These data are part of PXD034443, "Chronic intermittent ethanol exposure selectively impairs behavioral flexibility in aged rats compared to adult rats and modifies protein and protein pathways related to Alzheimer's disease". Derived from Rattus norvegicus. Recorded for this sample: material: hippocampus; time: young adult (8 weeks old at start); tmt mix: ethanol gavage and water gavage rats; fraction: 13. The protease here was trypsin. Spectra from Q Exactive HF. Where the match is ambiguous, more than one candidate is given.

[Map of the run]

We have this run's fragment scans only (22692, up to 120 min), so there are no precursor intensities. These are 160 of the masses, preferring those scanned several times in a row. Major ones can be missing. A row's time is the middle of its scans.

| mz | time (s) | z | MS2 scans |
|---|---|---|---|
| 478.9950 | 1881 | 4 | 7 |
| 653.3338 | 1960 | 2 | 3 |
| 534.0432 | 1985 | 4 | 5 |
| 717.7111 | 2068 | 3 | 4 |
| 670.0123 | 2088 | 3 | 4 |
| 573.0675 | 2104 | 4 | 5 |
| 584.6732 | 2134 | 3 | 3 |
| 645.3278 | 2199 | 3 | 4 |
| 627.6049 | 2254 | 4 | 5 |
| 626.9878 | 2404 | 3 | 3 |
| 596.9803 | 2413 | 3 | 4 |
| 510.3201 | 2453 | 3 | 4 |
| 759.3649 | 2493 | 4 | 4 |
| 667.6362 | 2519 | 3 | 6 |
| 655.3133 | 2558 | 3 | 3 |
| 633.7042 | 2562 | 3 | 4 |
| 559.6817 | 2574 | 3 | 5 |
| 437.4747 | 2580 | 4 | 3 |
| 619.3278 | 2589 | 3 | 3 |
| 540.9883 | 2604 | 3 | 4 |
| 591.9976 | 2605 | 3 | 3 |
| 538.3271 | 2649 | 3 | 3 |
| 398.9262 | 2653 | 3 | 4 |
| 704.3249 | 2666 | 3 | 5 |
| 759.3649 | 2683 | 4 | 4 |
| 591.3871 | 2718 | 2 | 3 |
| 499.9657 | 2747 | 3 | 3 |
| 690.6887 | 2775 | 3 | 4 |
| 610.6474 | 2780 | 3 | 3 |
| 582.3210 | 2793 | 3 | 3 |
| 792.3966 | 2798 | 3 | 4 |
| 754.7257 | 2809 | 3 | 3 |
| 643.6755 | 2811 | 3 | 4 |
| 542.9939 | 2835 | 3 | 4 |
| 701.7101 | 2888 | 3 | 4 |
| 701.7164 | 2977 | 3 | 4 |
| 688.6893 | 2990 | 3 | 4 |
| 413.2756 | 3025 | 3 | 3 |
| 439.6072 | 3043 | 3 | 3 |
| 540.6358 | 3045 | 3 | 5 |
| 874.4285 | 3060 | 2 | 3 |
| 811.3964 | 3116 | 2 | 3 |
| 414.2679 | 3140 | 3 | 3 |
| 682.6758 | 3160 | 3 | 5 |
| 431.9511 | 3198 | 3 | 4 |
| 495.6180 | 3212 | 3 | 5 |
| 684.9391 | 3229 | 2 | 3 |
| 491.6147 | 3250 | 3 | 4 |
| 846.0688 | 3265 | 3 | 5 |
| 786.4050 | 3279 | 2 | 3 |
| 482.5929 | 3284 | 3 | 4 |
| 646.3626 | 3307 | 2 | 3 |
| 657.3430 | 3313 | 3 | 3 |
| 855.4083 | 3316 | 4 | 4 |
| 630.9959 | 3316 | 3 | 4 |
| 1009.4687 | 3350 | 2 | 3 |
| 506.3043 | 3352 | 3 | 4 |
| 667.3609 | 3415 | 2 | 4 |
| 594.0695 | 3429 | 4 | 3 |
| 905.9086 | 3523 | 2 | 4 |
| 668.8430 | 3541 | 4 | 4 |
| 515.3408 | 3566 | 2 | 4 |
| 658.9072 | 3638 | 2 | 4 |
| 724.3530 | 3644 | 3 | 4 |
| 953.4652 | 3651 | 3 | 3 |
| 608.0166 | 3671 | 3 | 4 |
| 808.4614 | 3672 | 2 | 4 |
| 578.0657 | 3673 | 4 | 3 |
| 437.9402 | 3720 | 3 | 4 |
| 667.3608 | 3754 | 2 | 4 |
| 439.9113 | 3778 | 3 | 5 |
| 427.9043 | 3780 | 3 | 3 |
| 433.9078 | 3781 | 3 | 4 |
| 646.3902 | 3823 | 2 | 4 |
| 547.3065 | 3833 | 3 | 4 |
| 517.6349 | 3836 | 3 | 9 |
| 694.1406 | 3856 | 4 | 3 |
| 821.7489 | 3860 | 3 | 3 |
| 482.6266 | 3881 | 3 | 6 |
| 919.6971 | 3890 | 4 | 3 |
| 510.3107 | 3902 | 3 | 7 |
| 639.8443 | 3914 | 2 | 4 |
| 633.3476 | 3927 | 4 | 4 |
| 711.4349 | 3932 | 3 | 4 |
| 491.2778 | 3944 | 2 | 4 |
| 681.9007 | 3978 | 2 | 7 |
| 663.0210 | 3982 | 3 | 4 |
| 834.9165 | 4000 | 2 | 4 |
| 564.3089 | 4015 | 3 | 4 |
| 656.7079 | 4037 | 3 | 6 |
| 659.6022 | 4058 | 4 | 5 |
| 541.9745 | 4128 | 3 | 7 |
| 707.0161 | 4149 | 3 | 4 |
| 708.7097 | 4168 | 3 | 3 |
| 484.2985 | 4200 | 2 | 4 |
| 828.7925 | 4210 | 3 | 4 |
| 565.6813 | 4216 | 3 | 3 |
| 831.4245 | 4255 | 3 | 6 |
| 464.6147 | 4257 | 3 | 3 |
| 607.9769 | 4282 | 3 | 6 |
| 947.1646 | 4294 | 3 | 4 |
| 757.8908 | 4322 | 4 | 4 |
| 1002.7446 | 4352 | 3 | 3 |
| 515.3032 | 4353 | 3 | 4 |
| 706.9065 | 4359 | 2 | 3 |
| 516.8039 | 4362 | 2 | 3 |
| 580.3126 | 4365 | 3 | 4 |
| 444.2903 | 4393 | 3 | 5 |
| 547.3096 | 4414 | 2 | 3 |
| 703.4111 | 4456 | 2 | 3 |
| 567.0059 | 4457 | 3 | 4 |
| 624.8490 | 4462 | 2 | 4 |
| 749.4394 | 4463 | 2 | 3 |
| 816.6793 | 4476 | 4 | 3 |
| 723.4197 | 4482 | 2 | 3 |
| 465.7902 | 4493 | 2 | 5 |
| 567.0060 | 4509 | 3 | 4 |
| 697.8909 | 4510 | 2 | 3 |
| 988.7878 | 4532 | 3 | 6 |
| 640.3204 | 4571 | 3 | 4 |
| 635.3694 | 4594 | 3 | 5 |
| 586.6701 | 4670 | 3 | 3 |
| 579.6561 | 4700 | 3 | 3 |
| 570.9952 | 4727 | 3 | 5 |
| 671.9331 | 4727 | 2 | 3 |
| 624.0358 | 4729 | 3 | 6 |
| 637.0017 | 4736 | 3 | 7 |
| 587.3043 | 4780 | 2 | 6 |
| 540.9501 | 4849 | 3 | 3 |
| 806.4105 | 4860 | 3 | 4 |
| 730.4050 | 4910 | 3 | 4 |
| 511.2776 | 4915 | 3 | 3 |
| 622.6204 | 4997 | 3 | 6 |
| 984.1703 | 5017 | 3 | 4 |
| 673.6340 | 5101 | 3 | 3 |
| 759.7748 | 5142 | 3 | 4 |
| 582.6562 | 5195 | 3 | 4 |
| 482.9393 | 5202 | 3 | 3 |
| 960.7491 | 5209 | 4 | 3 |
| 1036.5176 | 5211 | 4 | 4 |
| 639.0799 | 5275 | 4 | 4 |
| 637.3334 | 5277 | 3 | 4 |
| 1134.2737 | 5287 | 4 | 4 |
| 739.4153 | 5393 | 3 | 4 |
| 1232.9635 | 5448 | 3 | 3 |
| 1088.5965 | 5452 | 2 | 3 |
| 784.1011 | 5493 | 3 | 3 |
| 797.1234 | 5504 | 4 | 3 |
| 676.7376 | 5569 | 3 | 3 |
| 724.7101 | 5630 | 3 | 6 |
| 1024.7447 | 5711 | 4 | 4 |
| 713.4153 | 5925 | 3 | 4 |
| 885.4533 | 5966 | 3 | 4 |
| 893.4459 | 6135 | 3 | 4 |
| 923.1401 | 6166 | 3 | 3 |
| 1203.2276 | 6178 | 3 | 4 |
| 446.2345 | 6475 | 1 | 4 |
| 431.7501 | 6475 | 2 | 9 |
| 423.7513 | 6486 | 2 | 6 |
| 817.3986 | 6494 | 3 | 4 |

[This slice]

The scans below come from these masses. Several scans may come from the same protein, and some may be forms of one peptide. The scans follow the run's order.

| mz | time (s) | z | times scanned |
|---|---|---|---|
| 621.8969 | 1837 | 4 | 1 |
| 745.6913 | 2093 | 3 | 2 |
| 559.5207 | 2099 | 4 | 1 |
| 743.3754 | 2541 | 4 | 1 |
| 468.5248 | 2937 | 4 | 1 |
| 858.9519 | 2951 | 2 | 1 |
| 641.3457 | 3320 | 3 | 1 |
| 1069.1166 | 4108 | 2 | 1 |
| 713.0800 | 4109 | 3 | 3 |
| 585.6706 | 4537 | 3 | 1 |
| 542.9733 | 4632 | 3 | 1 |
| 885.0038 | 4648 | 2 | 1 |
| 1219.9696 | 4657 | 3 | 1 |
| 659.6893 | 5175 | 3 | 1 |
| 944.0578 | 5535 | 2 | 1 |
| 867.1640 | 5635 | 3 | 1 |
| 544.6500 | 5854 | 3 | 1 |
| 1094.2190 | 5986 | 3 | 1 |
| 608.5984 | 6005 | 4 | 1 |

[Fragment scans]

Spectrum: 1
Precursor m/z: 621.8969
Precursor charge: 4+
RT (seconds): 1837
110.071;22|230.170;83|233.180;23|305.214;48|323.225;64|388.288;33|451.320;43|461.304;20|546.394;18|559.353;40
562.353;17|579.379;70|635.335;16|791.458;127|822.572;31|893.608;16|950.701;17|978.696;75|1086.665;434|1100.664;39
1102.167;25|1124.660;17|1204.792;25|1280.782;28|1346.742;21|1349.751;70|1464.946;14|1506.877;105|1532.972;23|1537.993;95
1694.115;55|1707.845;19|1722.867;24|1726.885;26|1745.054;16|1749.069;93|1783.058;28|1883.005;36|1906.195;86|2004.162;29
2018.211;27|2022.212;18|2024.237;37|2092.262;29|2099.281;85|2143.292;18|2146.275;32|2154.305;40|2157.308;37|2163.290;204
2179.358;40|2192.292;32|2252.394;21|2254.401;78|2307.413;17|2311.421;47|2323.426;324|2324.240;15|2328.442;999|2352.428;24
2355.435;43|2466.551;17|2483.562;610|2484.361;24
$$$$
Top hit: IK(tmtpro)K(tmtpro)PEGK(tmtpro)PDQK(tmtpro), probability 0.90
Labelled peaks: intact tag at 305.214 | y1 at 451.320 | b2 at 546.394 | y2-NH3 at 562.353 | y2 at 579.379 | y4 at 791.458 | a3 at 950.701 | b3 at 978.696 | b5 at 1204.792 | y6 at 1280.782 | y8 at 1506.877 | b7 at 1694.115 | b9 at 1906.195

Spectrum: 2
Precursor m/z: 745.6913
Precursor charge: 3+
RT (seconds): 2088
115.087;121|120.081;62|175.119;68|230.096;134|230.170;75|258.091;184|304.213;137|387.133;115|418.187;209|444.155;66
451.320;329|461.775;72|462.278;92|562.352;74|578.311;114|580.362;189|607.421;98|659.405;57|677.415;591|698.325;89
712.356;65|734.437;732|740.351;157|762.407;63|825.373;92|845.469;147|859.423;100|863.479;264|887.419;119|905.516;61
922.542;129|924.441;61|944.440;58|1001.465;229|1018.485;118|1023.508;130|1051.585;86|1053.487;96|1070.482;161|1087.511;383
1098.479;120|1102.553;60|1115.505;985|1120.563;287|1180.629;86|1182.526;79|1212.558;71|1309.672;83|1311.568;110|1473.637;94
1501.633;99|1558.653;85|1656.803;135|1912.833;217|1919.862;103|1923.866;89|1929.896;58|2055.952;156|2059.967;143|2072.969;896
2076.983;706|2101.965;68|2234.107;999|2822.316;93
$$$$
Top hit: TC(cam)RPPQFGGNPC(cam)EGPEK(tmtpro), probability 0.99
Labelled peaks: imm. F at 120.081 | PC(cam)-CO internal at 230.096 | PC(cam) internal at 258.091 | PC(cam)E internal at 387.133 | b3 at 418.187 | PC(cam)EG internal at 444.155 | y1 at 451.320 | y2-H2O at 562.352 | y2 at 580.362 | y3-H2O at 659.405 | y3 at 677.415 | a6 at 712.356 | y4 at 734.437 | b6 at 740.351 | y5-H2O at 845.469 | a7 at 859.423 | y5 at 863.479 | b7 at 887.419 | b8 at 944.440 | b9 at 1001.465 | y6 at 1023.508 | a10 at 1087.511 | b10-NH3 at 1098.479 | y7-H2O at 1102.553 | b10 at 1115.505 | y7 at 1120.563 | b11 at 1212.558 | a13 at 1473.637 | b13 at 1501.633 | b14 at 1558.653

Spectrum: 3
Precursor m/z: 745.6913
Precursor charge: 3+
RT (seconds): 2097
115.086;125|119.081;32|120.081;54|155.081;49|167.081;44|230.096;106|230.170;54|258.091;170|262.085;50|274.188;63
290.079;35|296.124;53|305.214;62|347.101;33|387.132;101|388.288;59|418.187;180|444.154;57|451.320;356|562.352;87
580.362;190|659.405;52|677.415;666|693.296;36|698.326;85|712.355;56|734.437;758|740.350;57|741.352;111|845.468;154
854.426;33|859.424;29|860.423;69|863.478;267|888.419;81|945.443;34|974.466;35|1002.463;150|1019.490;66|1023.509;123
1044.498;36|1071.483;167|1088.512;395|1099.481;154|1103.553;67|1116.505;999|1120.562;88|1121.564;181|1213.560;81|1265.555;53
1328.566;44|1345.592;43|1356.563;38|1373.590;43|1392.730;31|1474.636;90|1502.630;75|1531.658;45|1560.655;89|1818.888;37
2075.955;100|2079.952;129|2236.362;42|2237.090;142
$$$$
The same precursor as scan 2 and at about the same time. The peaks in common include scan 2's b6, y1, y2, y3, y4, y5, y6 and y7.
Top hit: TC(cam)RPPQFGGNPC(cam)EGPEK(tmtpro), probability 0.99
Labelled peaks: imm. F at 120.081 | b2 at 262.085 | intact tag at 305.214 | C(cam)EG internal at 347.101 | PC(cam)E internal at 387.132 | b3 at 418.187 | PC(cam)EG internal at 444.154 | y1 at 451.320 | y2-H2O at 562.352 | y2 at 580.362 | y3-H2O at 659.405 | y3 at 677.415 | a6 at 712.355 | y4 at 734.437 | b6 at 740.350 | y5-H2O at 845.468 | y5 at 863.478 | y6 at 1023.509 | y7 at 1120.562

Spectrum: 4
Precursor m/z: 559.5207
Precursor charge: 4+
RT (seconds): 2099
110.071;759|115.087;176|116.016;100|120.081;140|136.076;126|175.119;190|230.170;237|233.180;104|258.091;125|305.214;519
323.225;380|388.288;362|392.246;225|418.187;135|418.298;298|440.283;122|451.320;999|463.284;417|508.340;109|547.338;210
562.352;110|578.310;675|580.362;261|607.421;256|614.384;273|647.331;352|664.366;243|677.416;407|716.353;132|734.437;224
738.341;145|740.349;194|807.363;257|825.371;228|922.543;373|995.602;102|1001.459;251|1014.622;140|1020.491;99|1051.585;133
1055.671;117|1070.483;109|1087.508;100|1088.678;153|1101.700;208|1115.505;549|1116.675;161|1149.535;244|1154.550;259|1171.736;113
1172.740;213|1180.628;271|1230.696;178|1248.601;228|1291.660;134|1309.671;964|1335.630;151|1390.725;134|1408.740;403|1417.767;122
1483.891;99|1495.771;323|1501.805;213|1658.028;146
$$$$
Same neutral mass as scan 2, in a different charge state and at about the same time. The peaks in common include scan 2's b3, b6, b9, b10, y1, y2, y3 and y4.
Top hit: TC(cam)RPPQFGGNPC(cam)EGPEK(tmtpro), probability 0.99
Labelled peaks: imm. F at 120.081 | intact tag at 305.214 | b3 at 418.187 | y1 at 451.320 | y2-H2O at 562.352 | y2 at 580.362 | y3 at 677.416 | y4 at 734.437 | b6 at 740.349 | b9 at 1001.459 | a10 at 1087.508 | b10 at 1115.505

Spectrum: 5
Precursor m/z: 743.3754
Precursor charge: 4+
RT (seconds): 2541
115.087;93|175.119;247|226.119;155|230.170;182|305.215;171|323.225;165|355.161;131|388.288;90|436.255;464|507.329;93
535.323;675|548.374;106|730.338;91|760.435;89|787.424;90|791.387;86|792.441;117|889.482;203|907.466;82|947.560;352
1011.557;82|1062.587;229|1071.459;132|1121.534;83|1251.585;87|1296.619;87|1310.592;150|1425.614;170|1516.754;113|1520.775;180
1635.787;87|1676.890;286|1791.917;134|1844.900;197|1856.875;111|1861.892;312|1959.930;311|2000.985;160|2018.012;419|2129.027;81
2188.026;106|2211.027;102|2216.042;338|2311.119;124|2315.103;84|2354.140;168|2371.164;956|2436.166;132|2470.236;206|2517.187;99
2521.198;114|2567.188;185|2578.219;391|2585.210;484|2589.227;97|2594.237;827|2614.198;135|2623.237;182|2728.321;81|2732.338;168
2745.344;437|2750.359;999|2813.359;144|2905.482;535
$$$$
Top hit: (tmtpro)-MVPQEPEDRLETDDQEM(ox)K(tmtpro)R, probability 0.90
Labelled peaks: y1 at 175.119 | intact tag at 305.215 | b1 at 436.255 | a2 at 507.329 | b2 at 535.323 | b4 at 760.435 | b5 at 889.482 | y5-CH4SO at 947.560 | y5 at 1011.557 | y6-CH4SO at 1062.587 | y11-CH4SO at 1676.890 | y12-CH4SO at 1791.917 | b13 at 1844.900 | b14 at 1959.930 | y14-CH4SO at 2018.012 | y17 at 2436.166

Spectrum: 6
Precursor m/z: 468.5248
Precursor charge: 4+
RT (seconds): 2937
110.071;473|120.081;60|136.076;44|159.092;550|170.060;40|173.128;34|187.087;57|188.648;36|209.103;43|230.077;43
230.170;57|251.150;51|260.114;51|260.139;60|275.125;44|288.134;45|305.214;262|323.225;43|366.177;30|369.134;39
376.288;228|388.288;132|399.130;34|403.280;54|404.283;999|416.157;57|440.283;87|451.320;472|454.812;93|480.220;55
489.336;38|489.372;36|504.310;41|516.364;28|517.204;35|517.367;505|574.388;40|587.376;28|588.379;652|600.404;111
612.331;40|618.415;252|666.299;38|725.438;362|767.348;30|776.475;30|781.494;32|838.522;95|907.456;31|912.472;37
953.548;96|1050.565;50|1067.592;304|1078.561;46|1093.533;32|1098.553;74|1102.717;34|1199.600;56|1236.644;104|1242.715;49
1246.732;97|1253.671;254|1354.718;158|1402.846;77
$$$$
Top hit: (tmtpro)-VITWNDIHHK(tmtpro), probability 0.99
Labelled peaks: imm. H at 110.071 | imm. W at 159.092 | ND internal at 230.077 | IH internal at 251.150 | TW-CO internal at 260.139 | HH internal at 275.125 | TW internal at 288.134 | intact tag at 305.214 | DIH internal at 366.177 | a1 at 376.288 | b1 at 404.283 | WND internal at 416.157 | y1 at 451.320 | NDIH internal at 480.220 | a2 at 489.372 | TWND internal at 517.204 | b2 at 517.367 | y2 at 588.379 | b3-H2O at 600.404 | b3 at 618.415 | y3 at 725.438 | y4 at 838.522 | y5 at 953.548 | y6-NH3 at 1050.565 | y6 at 1067.592 | y7-NH3 at 1236.644 | y7 at 1253.671 | y8 at 1354.718

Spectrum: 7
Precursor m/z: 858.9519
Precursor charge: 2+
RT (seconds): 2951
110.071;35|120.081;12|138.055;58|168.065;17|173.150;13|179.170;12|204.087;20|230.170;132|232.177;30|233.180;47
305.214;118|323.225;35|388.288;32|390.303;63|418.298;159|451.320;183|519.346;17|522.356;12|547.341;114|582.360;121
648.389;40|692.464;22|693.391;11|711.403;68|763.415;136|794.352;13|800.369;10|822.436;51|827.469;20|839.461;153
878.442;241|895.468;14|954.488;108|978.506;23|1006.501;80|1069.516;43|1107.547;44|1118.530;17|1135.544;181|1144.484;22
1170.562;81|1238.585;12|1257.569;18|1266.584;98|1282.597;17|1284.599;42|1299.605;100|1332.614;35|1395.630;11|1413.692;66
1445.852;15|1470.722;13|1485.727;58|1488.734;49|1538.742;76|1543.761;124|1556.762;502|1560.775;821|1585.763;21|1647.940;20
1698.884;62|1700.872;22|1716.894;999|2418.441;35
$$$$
Top hit: (tmtpro)-LETDDQEMK(tmtpro), probability 0.99
Labelled peaks: intact tag at 305.214 | a1 at 390.303 | b1 at 418.298 | y1 at 451.320 | a2 at 519.346 | b2 at 547.341 | y2 at 582.360 | b3 at 648.389 | y3-H2O at 693.391 | y3 at 711.403 | b4 at 763.415 | y4-NH3 at 822.436 | y4 at 839.461 | b5 at 878.442 | y5 at 954.488 | a6 at 978.506 | b6 at 1006.501 | y6 at 1069.516 | a7 at 1107.547 | b7 at 1135.544 | y7 at 1170.562 | a8 at 1238.585 | b8 at 1266.584 | y8 at 1299.605 | precursor at 1716.894

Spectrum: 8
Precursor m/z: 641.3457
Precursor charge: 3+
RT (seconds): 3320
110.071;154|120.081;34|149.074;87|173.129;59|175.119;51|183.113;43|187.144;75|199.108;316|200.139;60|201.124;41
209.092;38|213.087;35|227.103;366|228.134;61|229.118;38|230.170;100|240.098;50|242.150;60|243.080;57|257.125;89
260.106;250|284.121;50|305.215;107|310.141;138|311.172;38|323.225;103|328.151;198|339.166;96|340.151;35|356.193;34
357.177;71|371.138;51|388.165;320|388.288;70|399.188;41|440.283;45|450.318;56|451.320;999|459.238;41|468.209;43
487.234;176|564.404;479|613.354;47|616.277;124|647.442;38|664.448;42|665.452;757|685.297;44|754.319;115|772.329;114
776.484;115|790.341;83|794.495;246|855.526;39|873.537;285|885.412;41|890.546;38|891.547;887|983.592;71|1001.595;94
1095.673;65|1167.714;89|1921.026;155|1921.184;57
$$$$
Top hit: MQQVESSLQPETLK(tmtpro), probability 0.99
Labelled peaks: SL-CO internal at 173.129 | SL-H2O internal at 183.113 | PE-CO internal at 199.108 | QV-CO internal at 200.139 | SL internal at 201.124 | PE-H2O internal at 209.092 | PE internal at 227.103 | QV internal at 228.134 | VE internal at 229.118 | LQ internal at 242.150 | b2-NH3 at 243.080 | QQ internal at 257.125 | b2 at 260.106 | intact tag at 305.215 | PET-H2O internal at 310.141 | PET internal at 328.151 | QVE-H2O internal at 339.166 | QQV internal at 356.193 | QVE internal at 357.177 | b3-NH3 at 371.138 | b3 at 388.165 | y1 at 451.320 | a4 at 459.238 | b4 at 487.234 | y2 at 564.404 | b5 at 616.277 | y3-H2O at 647.442 | y3 at 665.452 | b6-H2O at 685.297 | b7-H2O at 772.329 | y4-H2O at 776.484 | b7 at 790.341 | y4 at 794.495 | y5-H2O at 873.537 | b8-H2O at 885.412 | y5 at 891.547 | y6-H2O at 1001.595

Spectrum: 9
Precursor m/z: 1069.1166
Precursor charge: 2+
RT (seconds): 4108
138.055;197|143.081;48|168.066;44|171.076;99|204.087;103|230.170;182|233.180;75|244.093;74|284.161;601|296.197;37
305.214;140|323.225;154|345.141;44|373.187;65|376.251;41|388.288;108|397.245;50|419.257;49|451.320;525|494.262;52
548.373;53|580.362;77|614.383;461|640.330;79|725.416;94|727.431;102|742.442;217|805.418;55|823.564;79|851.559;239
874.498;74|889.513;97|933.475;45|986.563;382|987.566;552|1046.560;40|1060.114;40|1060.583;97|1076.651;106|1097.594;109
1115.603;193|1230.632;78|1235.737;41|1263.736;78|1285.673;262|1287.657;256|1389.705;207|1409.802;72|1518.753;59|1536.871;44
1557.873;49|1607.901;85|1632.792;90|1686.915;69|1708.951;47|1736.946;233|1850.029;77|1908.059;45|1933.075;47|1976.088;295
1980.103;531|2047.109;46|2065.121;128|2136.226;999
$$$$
Top hit: (tmtpro)-NK(tmtpro)PEWFFEK(tmtpro), probability 0.99
Labelled peaks: intact tag at 305.214 | b1 at 419.257 | y1 at 451.320 | y2 at 580.362 | y3 at 727.431 | a2 at 823.564 | b2 at 851.559 | y4 at 874.498 | precursor-H2O^2+ at 1060.114 | y5 at 1060.583 | a5 at 1235.737 | b5 at 1263.736 | b7 at 1557.873 | b8 at 1686.915

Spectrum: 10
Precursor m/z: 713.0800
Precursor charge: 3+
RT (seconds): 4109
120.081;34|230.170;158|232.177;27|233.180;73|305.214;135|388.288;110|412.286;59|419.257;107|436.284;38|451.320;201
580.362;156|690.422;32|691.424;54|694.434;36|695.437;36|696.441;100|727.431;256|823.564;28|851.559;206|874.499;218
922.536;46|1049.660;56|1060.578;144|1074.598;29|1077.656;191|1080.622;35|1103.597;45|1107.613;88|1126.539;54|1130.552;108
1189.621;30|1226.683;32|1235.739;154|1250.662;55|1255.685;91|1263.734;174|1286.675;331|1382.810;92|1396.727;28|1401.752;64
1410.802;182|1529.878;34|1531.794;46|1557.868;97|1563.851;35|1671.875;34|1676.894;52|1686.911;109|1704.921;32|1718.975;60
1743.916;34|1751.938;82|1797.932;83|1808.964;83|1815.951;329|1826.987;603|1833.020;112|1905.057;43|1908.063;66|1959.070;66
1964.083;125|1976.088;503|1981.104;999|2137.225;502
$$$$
The same neutral mass as scan 9, at another charge and at about the same time. The peaks in common include that scan's b5, b7, b8, y1, y2, y3, y4 and y5.
Top hit: (tmtpro)-NK(tmtpro)PEWFFEK(tmtpro), probability 0.99
Labelled peaks: imm. F at 120.081 | intact tag at 305.214 | b1 at 419.257 | y1 at 451.320 | y2 at 580.362 | y3 at 727.431 | a2 at 823.564 | b2 at 851.559 | y4 at 874.499 | a4 at 1049.660 | y5 at 1060.578 | b4 at 1077.656 | y6 at 1189.621 | a5 at 1235.739 | b5 at 1263.734 | y7 at 1286.675 | a6 at 1382.810 | b6 at 1410.802 | a7 at 1529.878 | b7 at 1557.868 | b8 at 1686.911 | y8 at 1718.975 | precursor at 2137.225

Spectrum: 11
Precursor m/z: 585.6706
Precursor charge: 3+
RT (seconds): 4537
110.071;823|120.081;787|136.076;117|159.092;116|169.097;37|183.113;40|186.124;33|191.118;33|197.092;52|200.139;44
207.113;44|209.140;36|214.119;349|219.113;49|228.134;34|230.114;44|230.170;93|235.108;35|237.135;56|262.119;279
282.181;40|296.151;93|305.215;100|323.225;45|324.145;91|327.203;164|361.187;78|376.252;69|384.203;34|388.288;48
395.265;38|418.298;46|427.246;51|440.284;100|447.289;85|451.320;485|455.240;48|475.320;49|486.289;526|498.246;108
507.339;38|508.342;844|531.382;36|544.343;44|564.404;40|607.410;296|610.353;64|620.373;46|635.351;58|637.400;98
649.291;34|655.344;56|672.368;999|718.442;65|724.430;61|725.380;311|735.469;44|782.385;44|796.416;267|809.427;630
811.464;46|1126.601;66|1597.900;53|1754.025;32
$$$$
Top hit: VNLLSFTGSTQVGK(tmtpro), probability 0.99
Labelled peaks: imm. F at 120.081 | a2 at 186.124 | b2-NH3 at 197.092 | b2 at 214.119 | intact tag at 305.215 | b3 at 327.203 | b4 at 440.284 | y1 at 451.320 | y2 at 508.342 | y3 at 607.410 | y4-NH3 at 718.442 | y4 at 735.469

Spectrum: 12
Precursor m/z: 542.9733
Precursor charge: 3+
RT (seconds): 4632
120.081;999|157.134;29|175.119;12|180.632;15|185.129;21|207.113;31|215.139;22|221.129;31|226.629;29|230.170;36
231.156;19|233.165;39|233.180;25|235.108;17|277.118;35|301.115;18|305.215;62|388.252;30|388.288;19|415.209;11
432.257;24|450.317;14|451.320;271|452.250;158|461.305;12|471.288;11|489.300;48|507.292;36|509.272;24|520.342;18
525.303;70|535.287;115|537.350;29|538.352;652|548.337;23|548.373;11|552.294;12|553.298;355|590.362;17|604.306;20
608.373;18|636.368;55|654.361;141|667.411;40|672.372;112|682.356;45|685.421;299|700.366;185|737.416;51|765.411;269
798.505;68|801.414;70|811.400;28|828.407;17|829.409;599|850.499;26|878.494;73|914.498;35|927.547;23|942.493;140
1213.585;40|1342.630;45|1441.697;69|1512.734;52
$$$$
Top hit: (tmtpro)-M(ox)TFELFSK(tmtpro), probability 0.99
Labelled peaks: imm. F at 120.081 | FS-CO internal at 207.113 | FS internal at 235.108 | FE internal at 277.118 | intact tag at 305.215 | y1 at 451.320 | b1 at 452.250 | b2-CH4SO at 489.300 | y2-H2O at 520.342 | a2 at 525.303 | b2-H2O at 535.287 | y2 at 538.352 | b2 at 553.298 | b3-CH4SO at 636.368 | y3-H2O at 667.411 | a3 at 672.372 | b3-H2O at 682.356 | y3 at 685.421 | b3 at 700.366 | b4-CH4SO at 765.411 | y4 at 798.505 | a4 at 801.414 | b4-H2O at 811.400 | b4 at 829.409 | b5-CH4SO at 878.494 | a5 at 914.498 | y5 at 927.547 | b5 at 942.493

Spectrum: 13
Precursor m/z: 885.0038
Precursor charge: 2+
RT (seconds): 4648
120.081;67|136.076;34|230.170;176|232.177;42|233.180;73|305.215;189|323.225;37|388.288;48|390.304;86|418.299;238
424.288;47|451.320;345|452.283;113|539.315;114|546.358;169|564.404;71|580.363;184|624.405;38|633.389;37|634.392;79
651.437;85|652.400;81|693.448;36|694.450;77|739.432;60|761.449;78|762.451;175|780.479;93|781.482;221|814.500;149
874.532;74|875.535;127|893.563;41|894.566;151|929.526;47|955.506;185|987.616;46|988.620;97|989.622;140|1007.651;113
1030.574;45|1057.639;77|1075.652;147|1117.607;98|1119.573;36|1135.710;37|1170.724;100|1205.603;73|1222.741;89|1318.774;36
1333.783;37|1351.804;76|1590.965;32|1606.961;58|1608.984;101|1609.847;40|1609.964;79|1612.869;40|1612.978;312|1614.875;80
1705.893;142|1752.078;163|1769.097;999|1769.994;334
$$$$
Top hit: (tmtpro)-FSISTDYSLK(tmtpro), probability 0.99
Labelled peaks: imm. F at 120.081 | imm. Y at 136.076 | intact tag at 305.215 | a1 at 424.288 | y1 at 451.320 | b1 at 452.283 | b2 at 539.315 | y2 at 564.404 | a3 at 624.405 | b3-H2O at 634.392 | y3 at 651.437 | b3 at 652.400 | b4 at 739.432 | y4 at 814.500 | y5 at 929.526 | b6 at 955.506 | y6 at 1030.574 | y7 at 1117.607 | b8 at 1205.603

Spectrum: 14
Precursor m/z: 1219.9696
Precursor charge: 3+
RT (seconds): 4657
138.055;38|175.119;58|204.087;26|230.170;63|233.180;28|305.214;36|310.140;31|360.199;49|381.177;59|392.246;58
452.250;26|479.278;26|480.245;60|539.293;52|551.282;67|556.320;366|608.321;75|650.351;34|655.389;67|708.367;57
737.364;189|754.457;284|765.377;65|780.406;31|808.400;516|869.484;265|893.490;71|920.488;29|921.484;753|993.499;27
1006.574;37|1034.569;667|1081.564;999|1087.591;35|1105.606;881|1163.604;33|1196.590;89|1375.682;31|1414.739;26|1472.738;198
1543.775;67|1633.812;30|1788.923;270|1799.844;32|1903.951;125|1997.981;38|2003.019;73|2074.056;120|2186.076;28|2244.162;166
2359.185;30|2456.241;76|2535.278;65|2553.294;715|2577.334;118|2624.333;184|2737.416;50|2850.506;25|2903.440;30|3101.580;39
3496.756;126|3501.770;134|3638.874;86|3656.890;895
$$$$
Top hit: (tmtpro)-SSEEALIAPPDAVAVDC(cam)K(tmtpro)DPDDVVPVGQR, probability 0.99
Labelled peaks: y1 at 175.119 | intact tag at 305.214 | PPD internal at 310.140 | y3 at 360.199 | APPD internal at 381.177 | b1 at 392.246 | b2 at 479.278 | PPDAV internal at 480.245 | y5-NH3 at 539.293 | PPDAVA internal at 551.282 | y5 at 556.320 | b3 at 608.321 | y6 at 655.389 | DC(cam)K(tmtpro) internal at 708.367 | b4 at 737.364 | y7 at 754.457 | a5 at 780.406 | b5 at 808.400 | y8 at 869.484 | a6 at 893.490 | b6 at 921.484 | y15-NH3^2+ at 993.499 | a7 at 1006.574 | b7 at 1034.569 | y10 at 1081.564 | b8-H2O at 1087.591 | b8 at 1105.606 | y11 at 1196.590 | b11 at 1414.739 | y13 at 1788.923 | y14 at 1903.951 | y15 at 2003.019 | y16 at 2074.056 | y18 at 2244.162 | y19 at 2359.185 | y20 at 2456.241 | y21-H2O at 2535.278 | y21 at 2553.294 | b19 at 2577.334 | y22 at 2624.333 | y23 at 2737.416 | y24 at 2850.506

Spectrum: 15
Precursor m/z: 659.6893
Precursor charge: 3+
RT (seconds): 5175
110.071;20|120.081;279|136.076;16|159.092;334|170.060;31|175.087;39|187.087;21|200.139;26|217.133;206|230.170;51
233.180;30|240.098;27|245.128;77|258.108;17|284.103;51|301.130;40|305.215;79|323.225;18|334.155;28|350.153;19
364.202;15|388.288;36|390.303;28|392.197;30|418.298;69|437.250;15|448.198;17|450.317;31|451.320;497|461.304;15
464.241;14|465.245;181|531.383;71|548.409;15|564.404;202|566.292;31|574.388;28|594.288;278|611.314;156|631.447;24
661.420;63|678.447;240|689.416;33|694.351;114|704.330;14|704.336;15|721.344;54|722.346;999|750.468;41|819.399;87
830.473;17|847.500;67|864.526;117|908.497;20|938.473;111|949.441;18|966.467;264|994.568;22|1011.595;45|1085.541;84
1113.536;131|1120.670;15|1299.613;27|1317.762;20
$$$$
Top hit: (tmtpro)-C(cam)EQPFFWNIK(tmtpro), probability 0.99
Labelled peaks: imm. F at 120.081 | imm. W at 159.092 | PF-CO internal at 217.133 | EQ-H2O internal at 240.098 | PF internal at 245.128 | EQ internal at 258.108 | WN internal at 301.130 | intact tag at 305.215 | FW internal at 334.155 | PFF internal at 392.197 | a1 at 437.250 | FWN internal at 448.198 | y1 at 451.320 | b1 at 465.245 | y2 at 564.404 | a2 at 566.292 | b2 at 594.288 | y3-NH3 at 661.420 | y3 at 678.447 | a3 at 694.351 | b3-H2O at 704.336 | b3 at 722.346 | b4 at 819.399 | y4-NH3 at 847.500 | y4 at 864.526 | a5 at 938.473 | b5-NH3 at 949.441 | b5 at 966.467 | y5-NH3 at 994.568 | y5 at 1011.595 | a6 at 1085.541 | b6 at 1113.536 | b7 at 1299.613

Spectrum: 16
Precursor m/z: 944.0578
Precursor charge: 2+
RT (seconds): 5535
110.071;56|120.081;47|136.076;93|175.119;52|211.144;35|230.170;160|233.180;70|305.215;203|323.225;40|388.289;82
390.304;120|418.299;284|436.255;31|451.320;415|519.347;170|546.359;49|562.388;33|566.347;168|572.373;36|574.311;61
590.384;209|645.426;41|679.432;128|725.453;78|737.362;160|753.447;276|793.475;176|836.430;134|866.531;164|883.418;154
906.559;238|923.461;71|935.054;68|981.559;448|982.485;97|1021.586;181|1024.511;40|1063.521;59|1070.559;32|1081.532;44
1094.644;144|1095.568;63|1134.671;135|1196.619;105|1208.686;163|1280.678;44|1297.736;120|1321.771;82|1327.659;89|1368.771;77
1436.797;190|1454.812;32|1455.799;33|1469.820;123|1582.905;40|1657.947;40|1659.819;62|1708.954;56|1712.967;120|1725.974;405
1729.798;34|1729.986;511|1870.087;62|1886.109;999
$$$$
Top hit: (tmtpro)-LTAYLDLNLDK(tmtpro), probability 0.99
Labelled peaks: imm. Y at 136.076 | intact tag at 305.215 | a1 at 390.304 | b1 at 418.299 | y1 at 451.320 | b2 at 519.347 | a3 at 562.388 | y2 at 566.347 | b3-H2O at 572.373 | b3 at 590.384 | y3 at 679.432 | a4 at 725.453 | b4 at 753.447 | y4 at 793.475 | b5 at 866.531 | y5 at 906.559 | precursor-H2O^2+ at 935.054 | b6 at 981.559 | y6 at 1021.586 | b7 at 1094.644 | y7 at 1134.671 | b8 at 1208.686 | y8 at 1297.736 | b9 at 1321.771 | y9 at 1368.771 | b10 at 1436.797 | y10 at 1469.820

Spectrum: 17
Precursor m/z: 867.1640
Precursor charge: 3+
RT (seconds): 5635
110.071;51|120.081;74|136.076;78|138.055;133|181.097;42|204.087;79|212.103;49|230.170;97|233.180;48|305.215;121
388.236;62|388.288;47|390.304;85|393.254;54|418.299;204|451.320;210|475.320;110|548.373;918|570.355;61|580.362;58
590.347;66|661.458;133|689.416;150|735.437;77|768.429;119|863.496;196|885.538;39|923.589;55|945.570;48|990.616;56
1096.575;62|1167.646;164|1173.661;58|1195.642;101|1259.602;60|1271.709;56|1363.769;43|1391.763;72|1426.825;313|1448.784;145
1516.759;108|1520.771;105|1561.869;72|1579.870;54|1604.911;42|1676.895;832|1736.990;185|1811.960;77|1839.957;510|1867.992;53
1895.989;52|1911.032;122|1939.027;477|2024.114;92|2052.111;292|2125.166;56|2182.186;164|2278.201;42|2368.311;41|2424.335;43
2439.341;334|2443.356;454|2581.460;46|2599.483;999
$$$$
Top hit: no reliable match

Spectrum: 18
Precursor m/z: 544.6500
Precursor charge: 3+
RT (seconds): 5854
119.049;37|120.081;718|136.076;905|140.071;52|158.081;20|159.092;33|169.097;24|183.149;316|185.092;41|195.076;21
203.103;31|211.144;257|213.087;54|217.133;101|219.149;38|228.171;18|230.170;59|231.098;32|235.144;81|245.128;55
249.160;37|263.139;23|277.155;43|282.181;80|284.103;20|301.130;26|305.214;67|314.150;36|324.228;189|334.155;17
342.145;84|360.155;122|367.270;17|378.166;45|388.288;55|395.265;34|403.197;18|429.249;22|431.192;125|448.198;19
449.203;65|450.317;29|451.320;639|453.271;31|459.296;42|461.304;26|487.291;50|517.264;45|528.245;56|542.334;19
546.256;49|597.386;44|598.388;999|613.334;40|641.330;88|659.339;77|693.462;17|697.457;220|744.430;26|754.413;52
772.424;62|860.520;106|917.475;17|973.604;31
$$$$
Top hit: ETFAPILYVFK(tmtpro), probability 0.99
Labelled peaks: imm. F at 120.081 | imm. Y at 136.076 | AP internal at 169.097 | PI-CO internal at 183.149 | a2 at 203.103 | PI internal at 211.144 | b2-H2O at 213.087 | b2 at 231.098 | YV-CO internal at 235.144 | LY-CO internal at 249.160 | YV internal at 263.139 | LY internal at 277.155 | API internal at 282.181 | intact tag at 305.214 | PIL internal at 324.228 | b3-H2O at 360.155 | b3 at 378.166 | APIL internal at 395.265 | FAPI internal at 429.249 | b4-H2O at 431.192 | b4 at 449.203 | y1 at 451.320 | PILY internal at 487.291 | b5-H2O at 528.245 | b5 at 546.256 | y2 at 598.388 | b6-H2O at 641.330 | b6 at 659.339 | y3 at 697.457 | a7 at 744.430 | b7-H2O at 754.413 | b7 at 772.424 | y4 at 860.520 | b8-H2O at 917.475 | y5 at 973.604

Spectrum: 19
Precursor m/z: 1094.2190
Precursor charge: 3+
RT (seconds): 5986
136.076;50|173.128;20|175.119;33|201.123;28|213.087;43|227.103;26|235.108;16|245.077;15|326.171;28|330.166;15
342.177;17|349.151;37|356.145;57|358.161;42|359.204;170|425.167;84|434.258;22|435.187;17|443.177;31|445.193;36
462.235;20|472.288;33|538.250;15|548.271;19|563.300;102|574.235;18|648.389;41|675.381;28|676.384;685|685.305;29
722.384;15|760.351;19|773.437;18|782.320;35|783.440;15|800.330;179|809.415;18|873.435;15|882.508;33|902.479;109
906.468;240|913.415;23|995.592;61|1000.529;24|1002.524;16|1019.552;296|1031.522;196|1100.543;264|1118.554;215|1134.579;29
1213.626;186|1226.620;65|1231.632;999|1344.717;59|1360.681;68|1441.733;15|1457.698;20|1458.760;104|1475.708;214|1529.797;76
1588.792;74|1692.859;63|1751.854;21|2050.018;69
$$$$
Top hit: (tmtpro)-EEIPEESIEDIYANIPDLPSSYIPSR, probability 0.99
Labelled peaks: imm. Y at 136.076 | SI-CO internal at 173.128 | y1 at 175.119 | SI internal at 201.123 | PD internal at 213.087 | PE internal at 227.103 | YA internal at 235.108 | ED internal at 245.077 | IPD internal at 326.171 | ESI internal at 330.166 | y3-NH3 at 342.177 | YAN internal at 349.151 | PEE internal at 356.145 | IED internal at 358.161 | y3 at 359.204 | b1 at 434.258 | PSSY internal at 435.187 | PEES internal at 443.177 | SIED internal at 445.193 | IYAN internal at 462.235 | y4 at 472.288 | PSSYI internal at 548.271 | b2 at 563.300 | a3 at 648.389 | b3 at 676.384 | PEESIE internal at 685.305 | y6 at 722.384 | b4 at 773.437 | y7 at 809.415 | b5 at 902.479 | y8 at 906.468 | y9-NH3 at 1002.524 | y9 at 1019.552 | b6 at 1031.522 | b7-H2O at 1100.543 | b7 at 1118.554 | y10 at 1134.579 | b8-H2O at 1213.626 | b8 at 1231.632 | y12 at 1344.717 | b9 at 1360.681 | y13-NH3 at 1441.733 | b10-H2O at 1457.698 | y13 at 1458.760 | b10 at 1475.708 | y14 at 1529.797 | b11 at 1588.792 | y15 at 1692.859 | b12 at 1751.854 | b15 at 2050.018

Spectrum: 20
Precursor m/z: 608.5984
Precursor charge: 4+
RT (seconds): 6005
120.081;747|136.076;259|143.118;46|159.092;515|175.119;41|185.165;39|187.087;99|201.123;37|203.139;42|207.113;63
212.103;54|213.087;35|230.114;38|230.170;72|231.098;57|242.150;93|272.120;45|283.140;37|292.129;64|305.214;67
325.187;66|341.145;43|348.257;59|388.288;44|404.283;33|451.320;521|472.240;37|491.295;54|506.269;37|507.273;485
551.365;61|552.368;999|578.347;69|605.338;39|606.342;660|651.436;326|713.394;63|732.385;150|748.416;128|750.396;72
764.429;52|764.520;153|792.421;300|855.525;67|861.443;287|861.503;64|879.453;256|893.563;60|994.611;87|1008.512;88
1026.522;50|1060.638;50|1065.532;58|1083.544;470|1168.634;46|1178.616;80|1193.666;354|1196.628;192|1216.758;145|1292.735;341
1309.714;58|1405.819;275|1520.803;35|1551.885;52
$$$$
Top hit: (tmtpro)-SDVWSFGILQTELVTK(tmtpro), probability 0.99
Labelled peaks: imm. F at 120.081 | imm. W at 159.092 | VT internal at 201.123 | QT-H2O internal at 212.103 | TE-H2O internal at 213.087 | QT internal at 230.114 | TE internal at 231.098 | LQ internal at 242.150 | SFG internal at 292.129 | intact tag at 305.214 | y1 at 451.320 | LQTE internal at 472.240 | b2 at 507.273 | y2 at 552.368 | a3 at 578.347 | b3 at 606.342 | y3 at 651.436 | a4 at 764.429 | y4 at 764.520 | b4 at 792.421 | b5-H2O at 861.443 | b5 at 879.453 | y5 at 893.563 | y6 at 994.611 | b6-H2O at 1008.512 | b6 at 1026.522 | b7-H2O at 1065.532 | b7 at 1083.544 | a8 at 1168.634 | b8-H2O at 1178.616 | b8 at 1196.628 | b9 at 1309.714 | b11-H2O at 1520.803

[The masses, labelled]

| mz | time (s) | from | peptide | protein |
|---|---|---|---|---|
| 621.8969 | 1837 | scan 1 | IK(tmtpro)K(tmtpro)PEGK(tmtpro)PDQK(tmtpro) | Matr3 |
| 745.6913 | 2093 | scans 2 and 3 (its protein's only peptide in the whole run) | TC(cam)RPPQFGGNPC(cam)EGPEK(tmtpro) | Adgrb1 (rests on one peptide) |
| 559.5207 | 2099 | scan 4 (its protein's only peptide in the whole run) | TC(cam)RPPQFGGNPC(cam)EGPEK(tmtpro) | Adgrb1 (rests on one peptide) |
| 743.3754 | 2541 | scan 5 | (tmtpro)-MVPQEPEDRLETDDQEM(ox)K(tmtpro)R | Camk4 |
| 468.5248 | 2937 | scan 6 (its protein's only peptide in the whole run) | (tmtpro)-VITWNDIHHK(tmtpro) | Dtx3 (rests on one peptide) |
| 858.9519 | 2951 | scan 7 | (tmtpro)-LETDDQEMK(tmtpro) | Camk4 |
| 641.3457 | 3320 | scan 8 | MQQVESSLQPETLK(tmtpro) | Serpina3l (or a close relative) |
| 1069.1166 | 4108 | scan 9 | (tmtpro)-NK(tmtpro)PEWFFEK(tmtpro) | Gsto1 |
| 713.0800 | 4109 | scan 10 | (tmtpro)-NK(tmtpro)PEWFFEK(tmtpro) | Gsto1 |
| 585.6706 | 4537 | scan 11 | VNLLSFTGSTQVGK(tmtpro) | Aldh7a1 |
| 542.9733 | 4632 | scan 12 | (tmtpro)-M(ox)TFELFSK(tmtpro) | Gsto1 |
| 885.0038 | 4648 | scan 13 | (tmtpro)-FSISTDYSLK(tmtpro) | Serpina3l |
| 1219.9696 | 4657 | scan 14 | (tmtpro)-SSEEALIAPPDAVAVDC(cam)K(tmtpro)DPDDVVPVGQR | Itm2b |
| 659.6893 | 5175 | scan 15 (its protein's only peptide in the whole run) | (tmtpro)-C(cam)EQPFFWNIK(tmtpro) | Wdfy1 (rests on one peptide) |
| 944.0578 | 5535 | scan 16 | (tmtpro)-LTAYLDLNLDK(tmtpro) | Itm2b |
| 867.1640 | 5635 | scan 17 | no label | - |
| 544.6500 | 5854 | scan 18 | ETFAPILYVFK(tmtpro) | Aldh7a1 |
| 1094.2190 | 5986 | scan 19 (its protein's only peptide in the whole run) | (tmtpro)-EEIPEESIEDIYANIPDLPSSYIPSR | Palmd (rests on one peptide) |
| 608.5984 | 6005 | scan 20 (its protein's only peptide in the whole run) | (tmtpro)-SDVWSFGILQTELVTK(tmtpro) | Yes1 (rests on one peptide) |

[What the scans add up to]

- Scans 5 and 7: 2 peptides of Calcium/calmodulin-dependent protein kinase type IV (Camk4, P13234). These scans cover residues 417-435 of its 474 residues.
- Scans 8 and 13: 2 peptides of Serine protease inhibitor A3L (Serpina3l, P05544). These scans cover residues 280-293 and 312-321 of its 413 residues. 1 of the peptides could also come from a close relative.
- Scans 9, 10 and 12: 2 peptides of Glutathione S-transferase omega-1 (Gsto1, Q9Z339). These scans cover residues 58-66 and 115-122 of its 241 residues.
- Scans 11 and 18: 2 peptides of Alpha-aminoadipic semialdehyde dehydrogenase (Aldh7a1, Q64057). These scans cover residues 267-280 and 427-437 of its 539 residues.
- Scans 14 and 16: 2 peptides of Integral membrane protein 2B (Itm2b, Q5XIE8). These scans cover residues 22-50 and 153-163 of its 266 residues.